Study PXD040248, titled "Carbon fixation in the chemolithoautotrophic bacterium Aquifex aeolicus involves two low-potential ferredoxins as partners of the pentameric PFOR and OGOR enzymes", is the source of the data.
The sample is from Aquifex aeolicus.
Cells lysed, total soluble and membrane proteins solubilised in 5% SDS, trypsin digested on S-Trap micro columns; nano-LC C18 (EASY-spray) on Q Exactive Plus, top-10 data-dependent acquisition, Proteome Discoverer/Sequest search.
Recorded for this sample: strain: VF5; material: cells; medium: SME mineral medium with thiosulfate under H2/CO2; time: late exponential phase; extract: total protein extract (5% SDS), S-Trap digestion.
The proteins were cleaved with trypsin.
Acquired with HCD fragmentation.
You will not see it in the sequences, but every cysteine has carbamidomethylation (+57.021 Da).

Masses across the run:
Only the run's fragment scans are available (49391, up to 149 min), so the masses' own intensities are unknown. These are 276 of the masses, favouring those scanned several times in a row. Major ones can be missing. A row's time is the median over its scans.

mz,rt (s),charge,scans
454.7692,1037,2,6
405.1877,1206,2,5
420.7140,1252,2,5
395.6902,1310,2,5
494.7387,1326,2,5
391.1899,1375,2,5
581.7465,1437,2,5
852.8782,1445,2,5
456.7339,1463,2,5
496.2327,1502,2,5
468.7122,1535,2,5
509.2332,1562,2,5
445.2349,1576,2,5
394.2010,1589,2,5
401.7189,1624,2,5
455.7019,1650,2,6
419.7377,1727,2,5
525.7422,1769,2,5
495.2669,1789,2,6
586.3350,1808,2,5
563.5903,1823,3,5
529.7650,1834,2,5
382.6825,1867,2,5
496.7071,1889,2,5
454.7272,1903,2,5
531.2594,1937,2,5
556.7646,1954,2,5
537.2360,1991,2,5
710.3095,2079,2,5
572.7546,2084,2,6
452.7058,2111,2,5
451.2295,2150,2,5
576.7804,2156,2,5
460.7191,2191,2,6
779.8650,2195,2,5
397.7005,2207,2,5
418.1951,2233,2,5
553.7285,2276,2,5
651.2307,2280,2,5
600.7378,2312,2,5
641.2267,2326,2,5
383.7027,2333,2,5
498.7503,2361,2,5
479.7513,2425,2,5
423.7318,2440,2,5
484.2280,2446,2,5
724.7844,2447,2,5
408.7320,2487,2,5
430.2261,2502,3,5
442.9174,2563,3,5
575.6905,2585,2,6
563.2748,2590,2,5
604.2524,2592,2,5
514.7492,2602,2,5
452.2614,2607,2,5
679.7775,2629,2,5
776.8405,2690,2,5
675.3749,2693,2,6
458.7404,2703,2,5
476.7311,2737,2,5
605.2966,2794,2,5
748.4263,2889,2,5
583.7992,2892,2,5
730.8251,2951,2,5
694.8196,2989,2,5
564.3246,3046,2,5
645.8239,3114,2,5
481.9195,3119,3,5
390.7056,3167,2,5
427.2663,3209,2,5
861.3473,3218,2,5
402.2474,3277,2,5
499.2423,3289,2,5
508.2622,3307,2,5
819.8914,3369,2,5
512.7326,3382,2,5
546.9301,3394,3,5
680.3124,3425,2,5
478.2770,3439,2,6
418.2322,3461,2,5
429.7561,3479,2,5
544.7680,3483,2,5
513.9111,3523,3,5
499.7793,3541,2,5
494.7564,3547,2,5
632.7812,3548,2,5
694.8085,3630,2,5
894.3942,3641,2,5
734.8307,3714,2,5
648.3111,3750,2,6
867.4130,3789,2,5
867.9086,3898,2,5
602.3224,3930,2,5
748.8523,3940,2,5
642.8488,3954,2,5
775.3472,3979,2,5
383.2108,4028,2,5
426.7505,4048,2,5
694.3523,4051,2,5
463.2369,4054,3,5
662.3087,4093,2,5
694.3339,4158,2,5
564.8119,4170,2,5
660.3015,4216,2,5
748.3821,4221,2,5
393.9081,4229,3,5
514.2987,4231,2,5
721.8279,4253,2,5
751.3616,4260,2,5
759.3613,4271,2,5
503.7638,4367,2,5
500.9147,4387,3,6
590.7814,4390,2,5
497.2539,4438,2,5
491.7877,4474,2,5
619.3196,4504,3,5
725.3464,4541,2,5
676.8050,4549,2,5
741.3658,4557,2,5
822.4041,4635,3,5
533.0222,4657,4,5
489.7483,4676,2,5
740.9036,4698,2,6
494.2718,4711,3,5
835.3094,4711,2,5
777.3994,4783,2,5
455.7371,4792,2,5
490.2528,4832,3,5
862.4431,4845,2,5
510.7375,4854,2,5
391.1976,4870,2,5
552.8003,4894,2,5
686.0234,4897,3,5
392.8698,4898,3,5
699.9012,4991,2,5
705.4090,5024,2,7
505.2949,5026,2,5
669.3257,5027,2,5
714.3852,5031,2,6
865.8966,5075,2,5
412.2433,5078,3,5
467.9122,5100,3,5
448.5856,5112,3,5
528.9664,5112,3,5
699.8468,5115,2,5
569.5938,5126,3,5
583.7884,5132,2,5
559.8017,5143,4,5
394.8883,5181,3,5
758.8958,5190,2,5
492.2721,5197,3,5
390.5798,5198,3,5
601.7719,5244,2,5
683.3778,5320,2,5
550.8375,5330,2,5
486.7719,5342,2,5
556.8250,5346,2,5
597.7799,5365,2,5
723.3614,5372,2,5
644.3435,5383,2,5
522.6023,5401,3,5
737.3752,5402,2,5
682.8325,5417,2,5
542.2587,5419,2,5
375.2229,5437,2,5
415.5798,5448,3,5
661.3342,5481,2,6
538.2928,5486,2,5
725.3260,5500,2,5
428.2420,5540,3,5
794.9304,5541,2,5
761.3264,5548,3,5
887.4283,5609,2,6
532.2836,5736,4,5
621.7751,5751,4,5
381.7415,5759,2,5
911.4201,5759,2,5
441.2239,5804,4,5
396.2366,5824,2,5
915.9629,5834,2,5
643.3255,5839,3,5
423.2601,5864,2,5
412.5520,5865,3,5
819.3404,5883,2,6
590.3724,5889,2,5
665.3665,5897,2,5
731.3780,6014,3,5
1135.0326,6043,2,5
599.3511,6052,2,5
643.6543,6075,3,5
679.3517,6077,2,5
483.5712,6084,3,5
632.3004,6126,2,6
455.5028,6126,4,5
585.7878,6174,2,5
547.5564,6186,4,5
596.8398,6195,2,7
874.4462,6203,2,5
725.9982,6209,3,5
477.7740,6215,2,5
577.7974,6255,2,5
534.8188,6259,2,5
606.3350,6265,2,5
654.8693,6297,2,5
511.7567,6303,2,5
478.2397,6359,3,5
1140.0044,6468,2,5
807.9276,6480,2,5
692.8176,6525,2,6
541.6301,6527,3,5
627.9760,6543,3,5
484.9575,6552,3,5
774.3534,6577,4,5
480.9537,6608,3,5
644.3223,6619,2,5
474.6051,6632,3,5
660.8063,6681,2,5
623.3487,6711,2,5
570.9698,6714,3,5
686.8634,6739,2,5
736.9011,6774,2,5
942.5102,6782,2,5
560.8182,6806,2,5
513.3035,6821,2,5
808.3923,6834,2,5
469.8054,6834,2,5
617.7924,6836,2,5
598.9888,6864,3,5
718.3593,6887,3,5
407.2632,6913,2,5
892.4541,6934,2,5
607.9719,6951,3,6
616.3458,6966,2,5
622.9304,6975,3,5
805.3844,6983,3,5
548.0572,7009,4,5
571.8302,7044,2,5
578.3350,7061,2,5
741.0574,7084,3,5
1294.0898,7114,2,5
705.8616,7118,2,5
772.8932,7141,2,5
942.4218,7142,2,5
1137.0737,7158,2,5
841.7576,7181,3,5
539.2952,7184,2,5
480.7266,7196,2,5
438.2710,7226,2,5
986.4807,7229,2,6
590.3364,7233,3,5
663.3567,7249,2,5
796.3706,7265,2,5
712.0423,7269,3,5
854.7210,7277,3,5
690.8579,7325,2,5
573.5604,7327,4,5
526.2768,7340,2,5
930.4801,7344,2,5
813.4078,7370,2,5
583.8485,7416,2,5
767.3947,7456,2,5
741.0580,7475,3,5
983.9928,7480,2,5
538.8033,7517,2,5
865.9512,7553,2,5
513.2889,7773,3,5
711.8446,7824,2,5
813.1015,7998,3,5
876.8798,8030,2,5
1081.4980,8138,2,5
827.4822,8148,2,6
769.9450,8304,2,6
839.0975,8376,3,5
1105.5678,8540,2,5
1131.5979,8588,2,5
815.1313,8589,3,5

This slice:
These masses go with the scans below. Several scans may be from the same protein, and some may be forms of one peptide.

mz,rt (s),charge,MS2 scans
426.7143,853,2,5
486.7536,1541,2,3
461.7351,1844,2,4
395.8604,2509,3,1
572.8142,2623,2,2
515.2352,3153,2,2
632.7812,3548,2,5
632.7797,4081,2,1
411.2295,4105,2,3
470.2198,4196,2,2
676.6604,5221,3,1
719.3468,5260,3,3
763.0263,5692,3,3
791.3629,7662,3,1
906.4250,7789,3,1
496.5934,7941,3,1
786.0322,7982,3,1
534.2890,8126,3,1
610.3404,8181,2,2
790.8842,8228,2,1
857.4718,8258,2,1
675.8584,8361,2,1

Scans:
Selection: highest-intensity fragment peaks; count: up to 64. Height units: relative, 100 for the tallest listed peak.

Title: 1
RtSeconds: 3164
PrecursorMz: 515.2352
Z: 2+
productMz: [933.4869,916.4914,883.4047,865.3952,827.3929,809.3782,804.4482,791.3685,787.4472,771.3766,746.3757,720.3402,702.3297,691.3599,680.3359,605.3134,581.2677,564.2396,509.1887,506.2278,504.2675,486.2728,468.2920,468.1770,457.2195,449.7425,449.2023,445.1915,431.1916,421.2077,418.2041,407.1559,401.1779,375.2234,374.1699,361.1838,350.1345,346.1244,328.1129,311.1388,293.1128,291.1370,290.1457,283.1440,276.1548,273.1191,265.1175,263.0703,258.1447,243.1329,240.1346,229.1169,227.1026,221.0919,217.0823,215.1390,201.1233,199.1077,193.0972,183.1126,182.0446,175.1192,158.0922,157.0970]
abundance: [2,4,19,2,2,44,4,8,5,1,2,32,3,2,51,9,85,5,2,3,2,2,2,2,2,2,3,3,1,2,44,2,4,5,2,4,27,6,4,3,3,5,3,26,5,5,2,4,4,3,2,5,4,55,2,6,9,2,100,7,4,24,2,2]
Peak identities: y1 = 175.1192; y2 = 290.1457; y3 = 361.1838; y4 = 418.2041; y5 = 581.2677; y5^2 = 291.1370; y6 = 680.3359; y7 = 809.3782; b2 = 221.0919; b3 = 350.1345; b4 = 449.2023; y1-NH3 = 158.0922; y2-NH3 = 273.1191; y4-NH3 = 401.1779; y5-NH3 = 564.2396; y7-H2O = 791.3685; b4-H2O = 431.1916; a2 = 193.0972; a4 = 421.2077; p-H2O^2 = 506.2278; internal EV-CO = 201.1233; internal EV = 229.1169; internal YE-CO = 265.1175; internal YE = 293.1128; internal YGAD = 407.1559
ID: GYEVYGADR
Reliability: high
From: GDP-mannose 4,6-dehydratase (rfbD, O67175)
Further peaks fit a co-eluting peptide: FYDTEVEK [z=2] - y2 = 276.1548; b2 = 311.1388; y3 = 375.2234; y4 = 504.2675; y5 = 605.3134; y6 = 720.3402; y7 = 883.4047

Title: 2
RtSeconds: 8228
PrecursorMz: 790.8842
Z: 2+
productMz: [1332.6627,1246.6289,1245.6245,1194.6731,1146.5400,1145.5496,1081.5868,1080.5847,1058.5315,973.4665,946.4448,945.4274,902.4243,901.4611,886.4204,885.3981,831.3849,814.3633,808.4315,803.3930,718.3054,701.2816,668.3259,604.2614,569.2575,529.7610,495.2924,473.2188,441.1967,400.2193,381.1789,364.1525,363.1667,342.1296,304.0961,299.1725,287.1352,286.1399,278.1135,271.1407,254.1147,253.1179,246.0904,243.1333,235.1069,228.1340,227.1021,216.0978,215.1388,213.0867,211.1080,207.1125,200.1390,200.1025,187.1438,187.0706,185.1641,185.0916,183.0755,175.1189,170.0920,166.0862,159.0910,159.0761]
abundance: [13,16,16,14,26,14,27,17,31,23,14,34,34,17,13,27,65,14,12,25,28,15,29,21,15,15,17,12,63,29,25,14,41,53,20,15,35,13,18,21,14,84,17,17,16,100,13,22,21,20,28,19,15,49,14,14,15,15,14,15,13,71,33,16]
Peak identities: y1 = 166.0862; y2 = 253.1179; y3 = 381.1789; b2 = 228.1340; b5 = 569.2575; b6 = 668.3259; b7 = 831.3849; b8 = 945.4274; y2-H2O = 235.1069; y3-H2O = 363.1667; y3-NH3 = 364.1525; b2-NH3 = 211.1080; b7-NH3 = 814.3633; a2 = 200.1390; a7 = 803.3930; internal AAQ = 271.1407; internal AQS = 287.1352; internal NLA = 299.1725; internal PDE = 342.1296; internal PDEV = 441.1967; internal PDEVY = 604.2614; internal PDEVYN = 718.3054
ID: VQPDEVYNLAAQSF
Reliability: high
From: GDP-mannose 4,6-dehydratase (rfbD, O67175)

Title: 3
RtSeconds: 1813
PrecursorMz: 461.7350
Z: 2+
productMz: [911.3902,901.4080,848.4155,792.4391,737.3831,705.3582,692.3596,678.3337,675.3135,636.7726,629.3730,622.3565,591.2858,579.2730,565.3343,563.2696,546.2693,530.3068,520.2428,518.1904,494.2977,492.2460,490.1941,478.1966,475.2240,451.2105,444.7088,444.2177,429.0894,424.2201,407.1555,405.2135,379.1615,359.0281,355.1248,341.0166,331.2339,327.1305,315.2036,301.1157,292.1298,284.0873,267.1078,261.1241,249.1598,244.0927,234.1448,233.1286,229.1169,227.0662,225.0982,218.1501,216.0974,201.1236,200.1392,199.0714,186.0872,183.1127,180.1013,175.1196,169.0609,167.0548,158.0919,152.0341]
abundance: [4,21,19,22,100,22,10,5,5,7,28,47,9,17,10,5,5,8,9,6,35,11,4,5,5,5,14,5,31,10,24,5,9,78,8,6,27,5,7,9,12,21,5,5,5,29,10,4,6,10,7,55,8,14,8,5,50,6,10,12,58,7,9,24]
Peak identities: y2 = 218.1501; y3 = 331.2339; y4 = 494.2977; y5 = 565.3343; y6 = 622.3565; y7 = 737.3831; b2 = 186.0872; b3 = 301.1157; y2-H2O = 200.1392; y2-NH3 = 201.1236; y8-NH3 = 848.4155; y8-H2O^2 = 424.2201; b2-NH3 = 169.0609; b3-NH3 = 284.0873; a2 = 158.0919; internal QD-CO = 216.0974; internal QD = 244.0927; internal GAY = 292.1298; internal GAYL = 405.2135; internal DGAY = 407.1555
ID: GQDGAYLAK
Reliability: high
From: GDP-mannose 4,6-dehydratase (rfbD, O67175)

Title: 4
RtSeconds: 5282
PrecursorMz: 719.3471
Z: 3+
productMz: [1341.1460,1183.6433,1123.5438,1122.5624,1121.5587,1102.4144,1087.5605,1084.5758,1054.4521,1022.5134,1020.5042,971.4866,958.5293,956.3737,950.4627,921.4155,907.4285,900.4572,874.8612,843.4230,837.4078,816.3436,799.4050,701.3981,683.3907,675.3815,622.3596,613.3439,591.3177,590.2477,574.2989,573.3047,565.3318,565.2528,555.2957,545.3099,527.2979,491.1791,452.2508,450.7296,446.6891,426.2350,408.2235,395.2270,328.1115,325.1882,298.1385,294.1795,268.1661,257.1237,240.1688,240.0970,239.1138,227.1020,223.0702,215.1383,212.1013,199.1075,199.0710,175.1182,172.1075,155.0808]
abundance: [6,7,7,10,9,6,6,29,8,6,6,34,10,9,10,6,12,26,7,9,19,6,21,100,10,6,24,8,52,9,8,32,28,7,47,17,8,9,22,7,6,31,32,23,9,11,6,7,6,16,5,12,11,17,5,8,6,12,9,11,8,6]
Peak identities: y1 = 175.1182; y5 = 613.3439; y7 = 799.4050; y8 = 900.4572; y8^2 = 450.7296; y9 = 971.4866; y10 = 1084.5758; y11 = 1183.6433; y15^2 = 837.4078; y17^2 = 950.4627; b2 = 257.1237; b2-H2O = 239.1138; b2-NH3 = 240.0970; b8-NH3 = 956.3737; b9-H2O = 1054.4521; internal PDD = 328.1115; internal PDDY = 491.1791; internal PDDYV = 590.2477
ID: QQPEPDDYVIATGETHTVR
Reliability: high
From: GDP-mannose 4,6-dehydratase (rfbD, O67175)

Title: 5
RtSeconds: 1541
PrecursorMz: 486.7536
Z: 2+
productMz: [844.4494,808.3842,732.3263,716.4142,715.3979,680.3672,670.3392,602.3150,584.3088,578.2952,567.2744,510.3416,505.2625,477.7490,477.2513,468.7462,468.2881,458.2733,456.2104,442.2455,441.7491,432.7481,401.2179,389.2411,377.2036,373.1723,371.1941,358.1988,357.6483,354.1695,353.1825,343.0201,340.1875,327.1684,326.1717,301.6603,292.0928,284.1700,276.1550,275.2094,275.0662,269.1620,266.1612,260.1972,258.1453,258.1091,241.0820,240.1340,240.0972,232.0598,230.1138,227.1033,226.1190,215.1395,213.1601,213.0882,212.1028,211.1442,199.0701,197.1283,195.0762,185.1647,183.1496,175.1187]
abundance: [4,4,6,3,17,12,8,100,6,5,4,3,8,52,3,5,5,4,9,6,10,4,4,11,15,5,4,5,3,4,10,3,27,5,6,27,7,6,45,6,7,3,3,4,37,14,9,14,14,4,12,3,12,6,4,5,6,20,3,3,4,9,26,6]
Peak identities: y2 = 276.1550; y3 = 377.2036; y4 = 505.2625; y5 = 602.3150; y5^2 = 301.6603; y6 = 715.3979; y6^2 = 358.1988; y7 = 844.4494; b2 = 258.1091; b3 = 371.1941; y2-H2O = 258.1453; y5-H2O = 584.3088; b2-H2O = 240.0972; b2-NH3 = 241.0820; b3-H2O = 353.1825; b3-NH3 = 354.1695; b5-H2O = 578.2952; b7-H2O = 808.3842; a2 = 230.1138; p-H2O^2 = 477.7490; internal IP-CO = 183.1496; internal IP = 211.1442; internal PQ = 226.1190; internal PQT = 327.1684; internal EIP = 340.1875; internal PQTE = 456.2104
ID: QEIPQTEK
Reliability: high
From: GDP-mannose 4,6-dehydratase (rfbD, O67175)

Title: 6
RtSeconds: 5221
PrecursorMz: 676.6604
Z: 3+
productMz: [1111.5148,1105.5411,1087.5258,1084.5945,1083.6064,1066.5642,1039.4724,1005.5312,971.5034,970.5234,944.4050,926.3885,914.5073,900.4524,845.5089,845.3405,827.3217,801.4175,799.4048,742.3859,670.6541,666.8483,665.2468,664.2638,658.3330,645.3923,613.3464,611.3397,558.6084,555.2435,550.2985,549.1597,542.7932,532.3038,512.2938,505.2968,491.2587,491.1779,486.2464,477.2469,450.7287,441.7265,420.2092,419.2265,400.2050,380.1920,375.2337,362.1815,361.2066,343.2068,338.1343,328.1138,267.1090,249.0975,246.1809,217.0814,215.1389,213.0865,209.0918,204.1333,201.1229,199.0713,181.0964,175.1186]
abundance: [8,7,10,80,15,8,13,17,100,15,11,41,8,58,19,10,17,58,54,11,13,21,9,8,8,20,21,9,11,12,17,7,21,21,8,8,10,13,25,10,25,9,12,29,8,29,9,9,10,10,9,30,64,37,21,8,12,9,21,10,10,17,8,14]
Against scan 4, this peptide measures about 128.06 Da lighter. The peaks in common include that scan's y1, y5, y7, y8, y8^2, y9 and y10.
Peak identities: y1 = 175.1186; y3 = 375.2337; y4 = 512.2938; y5 = 613.3464; y6 = 742.3859; y7 = 799.4048; y7^2 = 400.2050; y8 = 900.4524; y8^2 = 450.7287; y9 = 971.5034; y9^2 = 486.2464; y10 = 1084.5945; y10^2 = 542.7932; y15^3 = 558.6084; b7 = 845.3405; b8 = 944.4050; y8-H2O^2 = 441.7265; y9-H2O^2 = 477.2469; y10-H2O = 1066.5642; b2-NH3 = 209.0918; b3-NH3 = 338.1343; b6-H2O = 664.2638; b6-NH3 = 665.2468; b7-H2O = 827.3217; b8-H2O = 926.3885; b9-H2O = 1039.4724; b10-NH3 = 1111.5148; p-H2O^3 = 670.6541; internal TV = 201.1229; internal PD = 213.0865; internal PDD = 328.1138; internal PDDY = 491.1779
ID: QPEPDDYVIATGETHTVR
Reliability: high
From: GDP-mannose 4,6-dehydratase (rfbD, O67175)

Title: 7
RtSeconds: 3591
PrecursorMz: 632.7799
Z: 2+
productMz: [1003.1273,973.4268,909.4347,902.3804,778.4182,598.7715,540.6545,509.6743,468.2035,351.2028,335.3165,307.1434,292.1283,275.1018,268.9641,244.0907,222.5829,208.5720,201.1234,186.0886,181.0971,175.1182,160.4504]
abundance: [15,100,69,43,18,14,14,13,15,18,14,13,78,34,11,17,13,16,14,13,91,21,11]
Peak identities: y3 = 351.2028; y8 = 902.3804; y9 = 973.4268; b2 = 292.1283; y9-CH4SO = 909.4347; b2-NH3 = 275.1018
ID: YQASTSEM(+15.99)FGK
Reliability: medium
From: GDP-mannose 4,6-dehydratase (rfbD, O67175), if the peptide is right

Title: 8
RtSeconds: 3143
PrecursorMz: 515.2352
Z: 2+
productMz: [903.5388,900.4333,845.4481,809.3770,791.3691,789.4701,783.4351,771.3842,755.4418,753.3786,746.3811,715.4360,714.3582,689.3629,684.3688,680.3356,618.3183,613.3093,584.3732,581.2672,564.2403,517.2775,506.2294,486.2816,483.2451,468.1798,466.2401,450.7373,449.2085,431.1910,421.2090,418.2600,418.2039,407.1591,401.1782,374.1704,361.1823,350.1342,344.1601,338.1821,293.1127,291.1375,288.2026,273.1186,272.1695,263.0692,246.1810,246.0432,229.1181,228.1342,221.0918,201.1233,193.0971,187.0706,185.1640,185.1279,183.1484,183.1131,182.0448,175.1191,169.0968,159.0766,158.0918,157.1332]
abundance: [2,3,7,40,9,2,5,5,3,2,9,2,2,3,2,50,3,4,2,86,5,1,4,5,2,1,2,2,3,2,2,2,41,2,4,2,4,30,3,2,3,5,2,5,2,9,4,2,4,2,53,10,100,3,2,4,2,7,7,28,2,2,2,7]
Same precursor as scan 1 and at about the same time. The peaks in common include scan 1's b3, y1, y3, y4, y5, y5^2, y6 and y7.
Peak identities: y1 = 175.1191; y3 = 361.1823; y4 = 418.2039; y5 = 581.2672; y5^2 = 291.1375; y6 = 680.3356; y7 = 809.3770; b2 = 221.0918; b3 = 350.1342; y1-NH3 = 158.0918; y2-NH3 = 273.1186; y3-NH3 = 344.1601; y4-NH3 = 401.1782; y5-NH3 = 564.2403; y7-H2O = 791.3691; b4-H2O = 431.1910; a2 = 193.0971; p-H2O^2 = 506.2294; internal AD-CO = 159.0766; internal AD = 187.0706; internal EV-CO = 201.1233; internal EV = 229.1181; internal YE = 293.1127
ID: GYEVYGADR
Reliability: high
From: GDP-mannose 4,6-dehydratase (rfbD, O67175)

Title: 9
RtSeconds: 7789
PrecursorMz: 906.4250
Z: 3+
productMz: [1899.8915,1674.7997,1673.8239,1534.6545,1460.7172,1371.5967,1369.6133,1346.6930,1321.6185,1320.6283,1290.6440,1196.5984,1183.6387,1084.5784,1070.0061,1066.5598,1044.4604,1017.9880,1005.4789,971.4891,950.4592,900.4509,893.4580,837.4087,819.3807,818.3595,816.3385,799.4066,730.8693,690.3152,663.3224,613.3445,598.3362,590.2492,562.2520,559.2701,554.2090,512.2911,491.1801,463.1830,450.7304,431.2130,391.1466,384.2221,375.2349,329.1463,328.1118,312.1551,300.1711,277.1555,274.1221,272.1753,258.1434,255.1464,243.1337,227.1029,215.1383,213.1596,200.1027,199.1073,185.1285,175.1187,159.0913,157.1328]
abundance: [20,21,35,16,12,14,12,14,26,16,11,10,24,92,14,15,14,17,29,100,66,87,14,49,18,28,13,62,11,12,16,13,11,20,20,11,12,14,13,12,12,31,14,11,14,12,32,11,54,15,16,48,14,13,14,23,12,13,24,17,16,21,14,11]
Against scan 4, this peptide measures about 561.23 Da heavier. Recurring here: that scan's y7, y8, y8^2, y9, y10, y11, y15^2 and y17^2. Shifted by that mass: that scan's b2 to 818.3595 (b6 here).
Peak identities: y1 = 175.1187; y3 = 375.2349; y4 = 512.2911; y5 = 613.3445; y7 = 799.4066; y8 = 900.4509; y8^2 = 450.7304; y9 = 971.4891; y10 = 1084.5784; y11 = 1183.6387; y12 = 1346.6930; y15 = 1673.8239; y15^2 = 837.4087; y17 = 1899.8915; y17^2 = 950.4592; b2 = 300.1711; b3 = 431.2130; b4 = 562.2520; b5 = 690.3152; b6 = 818.3595; b8 = 1044.4604; b11 = 1371.5967; b12 = 1534.6545; y10-H2O = 1066.5598; y18-H2O^2 = 1005.4789; y19-NH3^2 = 1070.0061; a2 = 272.1753; internal IA-CO = 157.1328; internal IA = 185.1285; internal PE-CO = 199.1073; internal VI = 213.1596; internal PE = 227.1029; internal PDD = 328.1118; internal MMQ = 391.1466; internal PDDY = 491.1801; internal PEPDD = 554.2090; internal PDDYV = 590.2492; W immonium = 159.0913
ID: WLMMQQPEPDDYVIATGETHTVR
Reliability: high
From: GDP-mannose 4,6-dehydratase (rfbD, O67175)

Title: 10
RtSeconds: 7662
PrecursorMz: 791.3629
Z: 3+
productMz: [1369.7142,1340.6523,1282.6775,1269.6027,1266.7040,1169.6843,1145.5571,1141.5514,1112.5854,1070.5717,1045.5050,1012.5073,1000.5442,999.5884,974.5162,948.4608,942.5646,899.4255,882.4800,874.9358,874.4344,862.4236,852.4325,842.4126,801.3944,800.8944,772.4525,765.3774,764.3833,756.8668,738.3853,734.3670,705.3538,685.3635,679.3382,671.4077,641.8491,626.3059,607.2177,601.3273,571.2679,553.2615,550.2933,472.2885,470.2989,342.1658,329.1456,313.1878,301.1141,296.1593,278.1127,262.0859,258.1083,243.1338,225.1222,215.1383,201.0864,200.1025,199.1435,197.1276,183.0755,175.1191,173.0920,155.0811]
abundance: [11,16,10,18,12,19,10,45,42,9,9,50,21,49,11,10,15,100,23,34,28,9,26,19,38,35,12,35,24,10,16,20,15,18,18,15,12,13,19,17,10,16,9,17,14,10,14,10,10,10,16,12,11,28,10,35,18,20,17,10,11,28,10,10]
Peak identities: y1 = 175.1191; y4 = 472.2885; y5 = 601.3273; y6 = 738.3853; y7 = 852.4325; y9 = 1112.5854; y11 = 1282.6775; y11^2 = 641.8491; y12 = 1369.7142; y12^2 = 685.3635; y13^2 = 765.3774; y14^2 = 800.8944; y15^2 = 874.4344; b2 = 201.0864; y13-NH3^2 = 756.8668; b2-H2O = 183.0755; b5-H2O = 607.2177; a2 = 173.0920; y14^2 13C = 801.3944; y15^2 13C = 874.9358
ID: EAYNM(+15.99)FACSGILFNHESPLR
Reliability: high
From: GDP-mannose 4,6-dehydratase (rfbD, O67175)
Further peaks fit a co-eluting peptide: ELAQELGYEEFVR [z=2] - b2 = 243.1338; y4 = 550.2933; b5 = 571.2679; y5 = 679.3382; y7 = 899.4255; y8 = 1012.5073; y9 = 1141.5514; y10 = 1269.6027; y11 = 1340.6523

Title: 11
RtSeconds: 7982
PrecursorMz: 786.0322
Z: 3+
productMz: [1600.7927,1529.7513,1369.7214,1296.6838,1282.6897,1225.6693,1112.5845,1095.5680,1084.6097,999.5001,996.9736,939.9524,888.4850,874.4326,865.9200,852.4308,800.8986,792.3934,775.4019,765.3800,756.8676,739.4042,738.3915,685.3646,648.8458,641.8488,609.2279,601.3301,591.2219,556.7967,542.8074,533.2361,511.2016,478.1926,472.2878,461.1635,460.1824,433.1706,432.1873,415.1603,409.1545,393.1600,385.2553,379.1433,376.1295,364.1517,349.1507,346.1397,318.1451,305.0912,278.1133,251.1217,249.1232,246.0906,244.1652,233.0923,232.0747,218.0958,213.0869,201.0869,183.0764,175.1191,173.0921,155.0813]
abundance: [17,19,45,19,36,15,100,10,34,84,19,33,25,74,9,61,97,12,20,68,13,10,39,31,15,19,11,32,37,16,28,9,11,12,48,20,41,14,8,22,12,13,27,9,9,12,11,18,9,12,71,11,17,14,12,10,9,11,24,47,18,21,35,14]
Relative to scan 10, the neutral mass is about 15.99 Da lighter. The peaks in common include scan 10's y9, y11, y11^2, y12, y12^2, y13^2, y14^2 and y15^2.
Peak identities: y1 = 175.1191; y3 = 385.2553; y4 = 472.2878; y5 = 601.3301; y6 = 738.3915; y7 = 852.4308; y8 = 999.5001; y9 = 1112.5845; y9^2 = 556.7967; y10 = 1225.6693; y11 = 1282.6897; y11^2 = 641.8488; y12 = 1369.7214; y12^2 = 685.3646; y13 = 1529.7513; y13^2 = 765.3800; y14 = 1600.7927; y14^2 = 800.8986; y15^2 = 874.4326; y16^2 = 939.9524; y17^2 = 996.9736; b2 = 201.0869; b3 = 364.1517; b4 = 478.1926; b5 = 609.2279; y9-NH3 = 1095.5680; y13-NH3^2 = 756.8676; y15-NH3^2 = 865.9200; b2-H2O = 183.0764; b3-H2O = 346.1397; b4-H2O = 460.1824; b4-NH3 = 461.1635; b5-H2O = 591.2219; a2 = 173.0921; internal NM-CO = 218.0958; internal AC = 232.0747; internal NM = 246.0906; internal YN = 278.1133; internal CSG = 305.0912; internal AYN = 349.1507; internal ACSG = 376.1295; internal FAC = 379.1433; internal NMF = 393.1600; internal YNM = 409.1545
ID: EAYNMFACSGILFNHESPLR
Reliability: high
From: GDP-mannose 4,6-dehydratase (rfbD, O67175)

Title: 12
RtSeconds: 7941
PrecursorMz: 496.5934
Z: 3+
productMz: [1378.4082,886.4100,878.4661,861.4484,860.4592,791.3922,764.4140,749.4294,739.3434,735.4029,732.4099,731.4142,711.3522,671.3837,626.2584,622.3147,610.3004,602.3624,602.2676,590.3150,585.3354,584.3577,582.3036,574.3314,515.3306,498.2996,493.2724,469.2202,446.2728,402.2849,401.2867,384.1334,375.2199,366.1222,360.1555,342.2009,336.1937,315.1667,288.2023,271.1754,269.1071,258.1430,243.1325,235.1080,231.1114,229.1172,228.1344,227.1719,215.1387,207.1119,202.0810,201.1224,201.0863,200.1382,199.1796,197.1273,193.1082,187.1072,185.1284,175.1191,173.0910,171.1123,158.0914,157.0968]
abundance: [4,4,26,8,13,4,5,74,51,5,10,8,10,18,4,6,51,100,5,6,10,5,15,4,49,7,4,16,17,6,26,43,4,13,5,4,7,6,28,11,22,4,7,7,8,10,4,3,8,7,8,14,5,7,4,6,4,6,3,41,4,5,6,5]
Peak identities: y1 = 175.1191; y2 = 288.2023; y3 = 401.2867; y4 = 515.3306; y5 = 602.3624; y6 = 749.4294; y6^2 = 375.2199; y7 = 878.4661; b2 = 269.1071; b3 = 384.1334; b5 = 610.3004; b6 = 739.3434; b7 = 886.4100; y1-NH3 = 158.0914; y2-NH3 = 271.1754; y4-NH3 = 498.2996; y5-NH3 = 585.3354; y6-H2O = 731.4142; y6-NH3 = 732.4099; y7-H2O = 860.4592; y7-NH3 = 861.4484; b3-H2O = 366.1222; a5 = 582.3036; a6 = 711.3522; internal NI-CO = 200.1382; internal DL-CO = 201.1224; internal SN = 202.0810; internal FS-CO = 207.1119; internal LE-CO = 215.1387; internal NI = 228.1344; internal DL = 229.1172; internal FS = 235.1080; internal LE = 243.1325; internal SNI = 315.1667; internal DLL = 342.2009; internal MDL = 360.1555
ID: HMDLLEFSNIIR
Reliability: high
From: GDP-mannose 4,6-dehydratase (rfbD, O67175)

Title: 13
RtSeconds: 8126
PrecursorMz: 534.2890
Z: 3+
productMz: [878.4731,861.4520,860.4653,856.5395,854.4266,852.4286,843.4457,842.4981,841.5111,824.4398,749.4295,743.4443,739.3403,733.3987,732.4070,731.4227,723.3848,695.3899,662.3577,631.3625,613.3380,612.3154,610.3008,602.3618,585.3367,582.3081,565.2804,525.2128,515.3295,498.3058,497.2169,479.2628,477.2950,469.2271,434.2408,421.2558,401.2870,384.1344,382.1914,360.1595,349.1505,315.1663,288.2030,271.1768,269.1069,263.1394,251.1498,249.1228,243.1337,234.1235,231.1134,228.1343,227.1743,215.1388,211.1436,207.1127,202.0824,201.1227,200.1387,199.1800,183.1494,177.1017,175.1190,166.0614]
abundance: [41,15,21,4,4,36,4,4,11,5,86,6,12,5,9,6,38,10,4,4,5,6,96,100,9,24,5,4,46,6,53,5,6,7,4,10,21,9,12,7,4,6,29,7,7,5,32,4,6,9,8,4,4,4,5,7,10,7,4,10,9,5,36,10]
Against scan 12, this peptide measures about 113.09 Da heavier. The peaks in common include scan 12's y1, y2, y3, y4, y5, y6 and y7. Moved by the same mass: scan 12's b2 to 382.1914 (b3 here), b3 to 497.2169 (b4 here), b5 to 723.3848 (b6 here), b6 to 852.4286 (b7 here).
Peak identities: y1 = 175.1190; y2 = 288.2030; y3 = 401.2870; y4 = 515.3295; y5 = 602.3618; y6 = 749.4295; y7 = 878.4731; b2 = 251.1498; b3 = 382.1914; b4 = 497.2169; b5 = 610.3008; b6 = 723.3848; b7 = 852.4286; y2-NH3 = 271.1768; y4-NH3 = 498.3058; y5-NH3 = 585.3367; y6-H2O = 731.4227; y6-NH3 = 732.4070; y7-H2O = 860.4653; y7-NH3 = 861.4520; a5 = 582.3081; a6 = 695.3899; internal LL-CO = 199.1800; internal NI-CO = 200.1387; internal SN = 202.0824; internal LE-CO = 215.1388; internal LL = 227.1743; internal NI = 228.1343; internal LE = 243.1337; internal HM = 269.1069; internal SNI = 315.1663; internal FSN = 349.1505; internal MDL = 360.1595; internal HMD = 384.1344
ID: IHMDLLEFSNIIR
Reliability: high
From: GDP-mannose 4,6-dehydratase (rfbD, O67175)

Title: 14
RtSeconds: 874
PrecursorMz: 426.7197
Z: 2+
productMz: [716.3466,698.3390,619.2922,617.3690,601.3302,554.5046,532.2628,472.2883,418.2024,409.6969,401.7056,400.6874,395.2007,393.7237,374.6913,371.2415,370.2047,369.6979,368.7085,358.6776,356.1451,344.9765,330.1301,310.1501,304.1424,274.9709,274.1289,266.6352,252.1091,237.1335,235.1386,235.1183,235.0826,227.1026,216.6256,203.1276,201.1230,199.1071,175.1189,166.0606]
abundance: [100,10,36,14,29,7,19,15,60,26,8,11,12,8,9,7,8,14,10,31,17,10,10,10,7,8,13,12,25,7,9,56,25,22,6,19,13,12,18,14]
Compared with scan 11, the neutral mass is about 1503.65 Da lighter. Recurring here: scan 11's y1, y4 and y5.
Peak identities: y1 = 175.1189; y4 = 472.2883; y5 = 601.3302; y6^2 = 369.6979; b2 = 252.1091; b2-NH3 = 235.0826; p-NH3^2 = 418.2024
ID: NHESPLR
Reliability: fairly high
From: GDP-mannose 4,6-dehydratase (rfbD, O67175)

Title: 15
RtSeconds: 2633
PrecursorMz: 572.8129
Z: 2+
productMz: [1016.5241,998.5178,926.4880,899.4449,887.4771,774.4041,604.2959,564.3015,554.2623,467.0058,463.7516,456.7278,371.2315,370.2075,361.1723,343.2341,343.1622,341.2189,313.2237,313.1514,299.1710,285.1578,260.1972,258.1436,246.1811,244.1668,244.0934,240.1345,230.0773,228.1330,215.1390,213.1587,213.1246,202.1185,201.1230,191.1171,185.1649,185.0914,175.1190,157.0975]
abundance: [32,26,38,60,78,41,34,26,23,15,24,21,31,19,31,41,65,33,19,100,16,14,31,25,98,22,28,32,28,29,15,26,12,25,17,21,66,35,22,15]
Peak identities: y2 = 246.1811; y5 = 604.2959; y7 = 774.4041; y8 = 887.4771; y9 = 1016.5241; b2 = 258.1436; b3 = 371.2315; b8 = 899.4449; b9 = 998.5178; b2-H2O = 240.1345; a3 = 343.2341; p-NH3^2 = 564.3015
ID: KELGIENDVK
Reliability: high
From: GDP-mannose 4,6-dehydratase (rfbD, O67175)

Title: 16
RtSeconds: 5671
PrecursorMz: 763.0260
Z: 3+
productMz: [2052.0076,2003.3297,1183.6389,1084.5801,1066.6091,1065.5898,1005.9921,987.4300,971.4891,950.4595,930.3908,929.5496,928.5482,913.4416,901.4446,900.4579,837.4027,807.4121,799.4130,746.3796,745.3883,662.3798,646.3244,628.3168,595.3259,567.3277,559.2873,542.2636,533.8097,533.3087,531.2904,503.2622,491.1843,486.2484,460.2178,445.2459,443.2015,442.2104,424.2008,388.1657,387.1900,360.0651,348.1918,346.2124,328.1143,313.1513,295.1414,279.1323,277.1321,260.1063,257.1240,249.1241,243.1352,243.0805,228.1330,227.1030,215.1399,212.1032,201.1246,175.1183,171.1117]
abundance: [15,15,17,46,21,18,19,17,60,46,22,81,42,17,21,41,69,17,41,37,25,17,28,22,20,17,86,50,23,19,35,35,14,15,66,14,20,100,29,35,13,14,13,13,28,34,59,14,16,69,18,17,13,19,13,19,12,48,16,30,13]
Against scan 4, the neutral mass is about 131.04 Da heavier. The peaks in common include that scan's y1, y7, y8, y9, y10, y11, y15^2 and y17^2. Moved by the same mass: that scan's b2 to 388.1657 (b3 here).
Peak identities: y1 = 175.1183; y7 = 799.4130; y8 = 900.4579; y9 = 971.4891; y9^2 = 486.2484; y10 = 1084.5801; y11 = 1183.6389; y15^2 = 837.4027; y17^2 = 950.4595; b2 = 260.1063; b3 = 388.1657; y5-H2O = 595.3259; y8-NH3^2 = 442.2104; y18-NH3^2 = 1005.9921; b2-NH3 = 243.0805; internal PDD = 328.1143
ID: MQQPEPDDYVIATGETHTVR
Reliability: fairly high
From: GDP-mannose 4,6-dehydratase (rfbD, O67175)

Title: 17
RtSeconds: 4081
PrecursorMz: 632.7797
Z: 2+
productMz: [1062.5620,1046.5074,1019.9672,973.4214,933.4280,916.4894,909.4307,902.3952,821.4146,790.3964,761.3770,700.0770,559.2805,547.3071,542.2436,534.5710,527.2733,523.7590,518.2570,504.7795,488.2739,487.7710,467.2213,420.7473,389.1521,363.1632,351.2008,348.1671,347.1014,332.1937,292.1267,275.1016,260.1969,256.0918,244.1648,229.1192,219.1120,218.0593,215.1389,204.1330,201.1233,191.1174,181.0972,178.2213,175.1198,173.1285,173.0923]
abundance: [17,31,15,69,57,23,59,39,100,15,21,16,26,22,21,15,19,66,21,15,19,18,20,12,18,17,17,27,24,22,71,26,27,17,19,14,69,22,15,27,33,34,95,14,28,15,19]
Peak identities: y2 = 204.1330; y3 = 351.2008; y9 = 973.4214; b2 = 292.1267; b3 = 363.1632; y9-CH4SO = 909.4307; y10-H2O^2 = 542.2436; b2-NH3 = 275.1016
ID: YQASTSEM(+15.99)FGK
Reliability: medium
From: GDP-mannose 4,6-dehydratase (rfbD, O67175), if the peptide is right

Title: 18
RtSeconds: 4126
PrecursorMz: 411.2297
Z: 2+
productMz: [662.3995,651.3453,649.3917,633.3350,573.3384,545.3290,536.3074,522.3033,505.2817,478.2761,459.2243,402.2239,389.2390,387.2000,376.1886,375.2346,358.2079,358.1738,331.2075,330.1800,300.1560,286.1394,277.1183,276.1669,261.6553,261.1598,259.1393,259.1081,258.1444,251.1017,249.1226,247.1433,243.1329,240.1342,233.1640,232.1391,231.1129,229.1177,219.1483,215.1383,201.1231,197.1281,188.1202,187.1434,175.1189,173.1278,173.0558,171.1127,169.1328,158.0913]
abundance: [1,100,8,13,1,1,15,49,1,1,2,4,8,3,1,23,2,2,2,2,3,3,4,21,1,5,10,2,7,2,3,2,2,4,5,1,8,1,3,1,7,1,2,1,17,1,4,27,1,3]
Peak identities: y1 = 175.1189; y2 = 276.1669; y3 = 375.2346; y4 = 522.3033; y4^2 = 261.6553; y5 = 651.3453; b2 = 171.1127; b3 = 300.1560; y1-NH3 = 158.0913; y2-NH3 = 259.1393; y3-NH3 = 358.2079; y4-NH3 = 505.2817; y5-H2O = 633.3350; p-H2O^2 = 402.2239; internal VT-CO = 173.1278; internal VT = 201.1231; internal IE-CO = 215.1383; internal FV-CO = 219.1483; internal IE = 243.1329; internal FV = 247.1433; internal EF-CO = 249.1226; internal EF-H2O = 259.1081; internal EF = 277.1183; internal EFV-H2O = 358.1738; internal EFV = 376.1886
ID: GIEFVTR
Reliability: high
From: GDP-mannose 4,6-dehydratase (rfbD, O67175)

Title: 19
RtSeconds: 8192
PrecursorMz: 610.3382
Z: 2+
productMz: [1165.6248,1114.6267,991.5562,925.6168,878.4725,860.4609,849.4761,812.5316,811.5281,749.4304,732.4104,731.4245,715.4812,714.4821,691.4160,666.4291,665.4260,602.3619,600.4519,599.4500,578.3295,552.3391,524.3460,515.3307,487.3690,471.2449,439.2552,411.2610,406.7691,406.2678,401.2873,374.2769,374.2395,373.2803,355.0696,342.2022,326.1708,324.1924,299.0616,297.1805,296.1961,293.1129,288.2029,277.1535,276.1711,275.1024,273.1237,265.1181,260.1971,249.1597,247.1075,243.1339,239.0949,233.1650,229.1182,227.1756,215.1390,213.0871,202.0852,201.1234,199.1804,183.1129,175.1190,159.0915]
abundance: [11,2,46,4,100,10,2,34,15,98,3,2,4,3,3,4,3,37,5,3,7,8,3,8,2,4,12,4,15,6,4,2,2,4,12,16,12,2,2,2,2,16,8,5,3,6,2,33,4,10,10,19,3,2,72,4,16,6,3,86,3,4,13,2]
Compared with scan 12, this peptide measures about 268.10 Da lighter. Shared peaks include that scan's y1, y2, y3, y4, y5, y6 and y7. Moved by the same mass: scan 12's b5 to 342.2022 (b3 here), b6 to 471.2449 (b4 here).
Peak identities: y1 = 175.1190; y2 = 288.2029; y3 = 401.2873; y4 = 515.3307; y5 = 602.3619; y6 = 749.4304; y7 = 878.4725; y8 = 991.5562; b2 = 229.1182; b3 = 342.2022; b4 = 471.2449; y6-H2O = 731.4245; y6-NH3 = 732.4104; y7-H2O = 860.4609; b3-H2O = 324.1924; a2 = 201.1234; internal LL-CO = 199.1804; internal LE-CO = 215.1390; internal LL = 227.1756; internal LE = 243.1339
ID: DLLEFSNIIR
Reliability: high
From: GDP-mannose 4,6-dehydratase (rfbD, O67175)

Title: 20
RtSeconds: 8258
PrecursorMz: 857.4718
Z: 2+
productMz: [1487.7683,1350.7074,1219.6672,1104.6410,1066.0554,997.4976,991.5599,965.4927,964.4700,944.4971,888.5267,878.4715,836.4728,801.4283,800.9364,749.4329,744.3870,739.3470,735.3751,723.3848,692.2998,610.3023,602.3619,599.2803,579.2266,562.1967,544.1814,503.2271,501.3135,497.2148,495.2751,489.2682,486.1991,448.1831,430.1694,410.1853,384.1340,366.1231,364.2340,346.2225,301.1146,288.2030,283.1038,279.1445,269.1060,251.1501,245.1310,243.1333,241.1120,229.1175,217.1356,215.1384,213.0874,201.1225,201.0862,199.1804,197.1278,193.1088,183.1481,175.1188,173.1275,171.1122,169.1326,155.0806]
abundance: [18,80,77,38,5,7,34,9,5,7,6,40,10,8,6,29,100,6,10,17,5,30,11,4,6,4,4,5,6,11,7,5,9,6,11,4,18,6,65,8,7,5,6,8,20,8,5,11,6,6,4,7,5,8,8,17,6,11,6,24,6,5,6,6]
Against scan 13, the neutral mass is about 113.08 Da heavier. Recurring here: scan 13's y1, y2, y5, y6 and y7. Shifted by that mass: that scan's b2 to 364.2340 (b3 here), b3 to 495.2751 (b4 here), b4 to 610.3023 (b5 here), b5 to 723.3848 (b6 here), b6 to 836.4728 (b7 here).
Peak identities: y1 = 175.1188; y2 = 288.2030; y5 = 602.3619; y6 = 749.4329; y7 = 878.4715; y8 = 991.5599; y9 = 1104.6410; y10 = 1219.6672; y11 = 1350.7074; y12 = 1487.7683; y12^2 = 744.3870; y13^2 = 800.9364; b3 = 364.2340; b4 = 495.2751; b5 = 610.3023; b6 = 723.3848; b7 = 836.4728; y12-H2O^2 = 735.3751; b3-H2O = 346.2225; a2 = 199.1804; internal DL-CO = 201.1225; internal LE-CO = 215.1384; internal DL = 229.1175; internal HM-CO = 241.1120; internal LE = 243.1333; internal IH = 251.1501; internal HM = 269.1060; internal HMD = 384.1340; internal IHMD = 497.2148
ID: IIHMDLLEFSNIIR
Reliability: high
From: GDP-mannose 4,6-dehydratase (rfbD, O67175)

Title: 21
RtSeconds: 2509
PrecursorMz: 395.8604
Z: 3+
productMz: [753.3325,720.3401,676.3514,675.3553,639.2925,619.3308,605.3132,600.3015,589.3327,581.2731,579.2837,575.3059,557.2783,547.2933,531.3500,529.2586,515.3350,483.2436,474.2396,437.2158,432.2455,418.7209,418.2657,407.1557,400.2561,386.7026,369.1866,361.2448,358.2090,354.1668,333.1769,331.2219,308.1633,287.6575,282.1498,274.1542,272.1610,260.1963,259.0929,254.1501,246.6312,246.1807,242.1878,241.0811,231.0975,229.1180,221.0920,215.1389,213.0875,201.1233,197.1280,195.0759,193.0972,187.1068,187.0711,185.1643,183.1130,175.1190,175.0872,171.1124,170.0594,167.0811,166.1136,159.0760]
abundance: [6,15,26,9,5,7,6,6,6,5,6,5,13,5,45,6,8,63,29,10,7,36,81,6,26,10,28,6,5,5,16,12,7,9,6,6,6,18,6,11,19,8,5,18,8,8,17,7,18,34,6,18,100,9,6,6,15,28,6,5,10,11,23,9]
Compared with scan 1, this peptide measures about 156.10 Da heavier. Shared peaks include that scan's b2 and y1. Shifted by that mass, divided by the ion's charge: scan 1's y5^2 to 369.1866 (y6^2 here).
Peak identities: y1 = 175.1190; y2 = 331.2219; y2^2 = 166.1136; y5^2 = 287.6575; y6^2 = 369.1866; y7^2 = 418.7209; y8^2 = 483.2436; b2 = 221.0920; y5-NH3 = 557.2783; y6-NH3 = 720.3401; y8-H2O^2 = 474.2396; a2 = 193.0972; internal YGAD = 407.1557
ID: GYEVYGADRR
Reliability: high
From: GDP-mannose 4,6-dehydratase (rfbD, O67175)

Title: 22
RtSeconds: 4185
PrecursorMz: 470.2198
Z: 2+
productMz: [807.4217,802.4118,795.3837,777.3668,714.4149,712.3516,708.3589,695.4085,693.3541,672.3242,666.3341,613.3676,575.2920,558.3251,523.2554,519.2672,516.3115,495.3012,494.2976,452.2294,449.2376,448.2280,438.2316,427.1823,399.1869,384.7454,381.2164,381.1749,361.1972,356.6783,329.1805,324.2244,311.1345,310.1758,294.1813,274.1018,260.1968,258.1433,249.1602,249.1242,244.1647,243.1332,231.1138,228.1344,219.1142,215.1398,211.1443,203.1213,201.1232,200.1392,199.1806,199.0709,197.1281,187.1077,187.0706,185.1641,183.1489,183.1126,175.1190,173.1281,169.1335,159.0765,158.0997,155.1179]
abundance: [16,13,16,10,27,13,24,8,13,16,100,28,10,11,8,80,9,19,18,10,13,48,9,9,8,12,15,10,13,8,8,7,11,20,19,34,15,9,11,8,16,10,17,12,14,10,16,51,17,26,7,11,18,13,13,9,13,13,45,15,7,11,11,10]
Peak identities: y1 = 175.1190; y2 = 361.1972; y3 = 448.2280; y4 = 519.2672; y5 = 666.3341; y6 = 795.3837; b3 = 274.1018; y6-H2O = 777.3668
ID: SGEFASWR
Reliability: high
From: GDP-mannose 4,6-dehydratase (rfbD, O67175)

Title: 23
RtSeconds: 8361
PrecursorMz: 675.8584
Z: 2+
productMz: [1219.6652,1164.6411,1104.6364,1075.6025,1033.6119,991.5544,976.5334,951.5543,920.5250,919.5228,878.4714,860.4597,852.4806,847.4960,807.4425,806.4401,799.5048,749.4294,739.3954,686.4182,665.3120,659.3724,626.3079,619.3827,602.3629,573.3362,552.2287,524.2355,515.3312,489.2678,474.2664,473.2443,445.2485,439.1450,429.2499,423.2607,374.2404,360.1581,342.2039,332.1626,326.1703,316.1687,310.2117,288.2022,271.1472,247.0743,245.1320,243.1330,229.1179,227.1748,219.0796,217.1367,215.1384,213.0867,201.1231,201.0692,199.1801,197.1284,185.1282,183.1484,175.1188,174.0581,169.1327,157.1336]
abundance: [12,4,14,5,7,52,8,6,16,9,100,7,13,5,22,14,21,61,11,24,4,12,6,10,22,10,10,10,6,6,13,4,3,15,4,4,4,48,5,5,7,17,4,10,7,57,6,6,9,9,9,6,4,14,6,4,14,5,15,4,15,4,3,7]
Compared with scan 19, this peptide measures about 131.04 Da heavier. Shared peaks include that scan's y1, y2, y4, y5, y6, y7 and y8. Shifted by that mass: scan 19's b2 to 360.1581 (b3 here), b3 to 473.2443 (b4 here).
Peak identities: y1 = 175.1188; y2 = 288.2022; y4 = 515.3312; y5 = 602.3629; y6 = 749.4294; y7 = 878.4714; y8 = 991.5544; y9 = 1104.6364; y10 = 1219.6652; b2 = 247.0743; b3 = 360.1581; b4 = 473.2443; y7-H2O = 860.4597; a2 = 219.0796; a3 = 332.1626; a4 = 445.2485; internal LL-CO = 199.1801; internal DL-CO = 201.1231; internal LE-CO = 215.1384; internal LL = 227.1748; internal DL = 229.1179; internal LE = 243.1330; internal DLL = 342.2039
ID: MDLLEFSNIIR
Reliability: high
From: GDP-mannose 4,6-dehydratase (rfbD, O67175)

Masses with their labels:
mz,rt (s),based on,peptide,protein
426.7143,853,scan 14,NHESPLR,rfbD
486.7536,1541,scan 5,QEIPQTEK,rfbD
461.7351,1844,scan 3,GQDGAYLAK,rfbD
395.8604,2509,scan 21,GYEVYGADRR,rfbD
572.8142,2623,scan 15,KELGIENDVK,rfbD
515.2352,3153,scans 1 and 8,GYEVYGADR,rfbD
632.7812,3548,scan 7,YQASTSEM(+15.99)FGK (uncertain),"rfbD, if the peptide is right"
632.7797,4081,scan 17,YQASTSEM(+15.99)FGK (uncertain),"rfbD, if the peptide is right"
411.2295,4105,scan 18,GIEFVTR,rfbD
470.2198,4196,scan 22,SGEFASWR,rfbD
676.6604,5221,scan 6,QPEPDDYVIATGETHTVR,rfbD
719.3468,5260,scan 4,QQPEPDDYVIATGETHTVR,rfbD
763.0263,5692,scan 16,MQQPEPDDYVIATGETHTVR,rfbD
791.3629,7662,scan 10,EAYNM(+15.99)FACSGILFNHESPLR,rfbD
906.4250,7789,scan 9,WLMMQQPEPDDYVIATGETHTVR,rfbD
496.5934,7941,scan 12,HMDLLEFSNIIR,rfbD
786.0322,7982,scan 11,EAYNMFACSGILFNHESPLR,rfbD
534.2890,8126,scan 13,IHMDLLEFSNIIR,rfbD
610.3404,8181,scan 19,DLLEFSNIIR,rfbD
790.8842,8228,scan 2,VQPDEVYNLAAQSF,rfbD
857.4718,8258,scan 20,IIHMDLLEFSNIIR,rfbD
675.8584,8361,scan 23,MDLLEFSNIIR,rfbD

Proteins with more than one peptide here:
- Scans 1, 2, 3, 4, 5, 6, 8, 9, 10, 11, 12, 13, 14, 15, 16, 18, 19, 20, 21, 22 and 23: 19 peptides of GDP-mannose 4,6-dehydratase (rfbD, O67175). These scans cover residues 13-21, 27-44, 46-69, 74-87, 135-142, 167-193 and 232-254 of its 345 residues. Scans 7 and 17 may belong here too.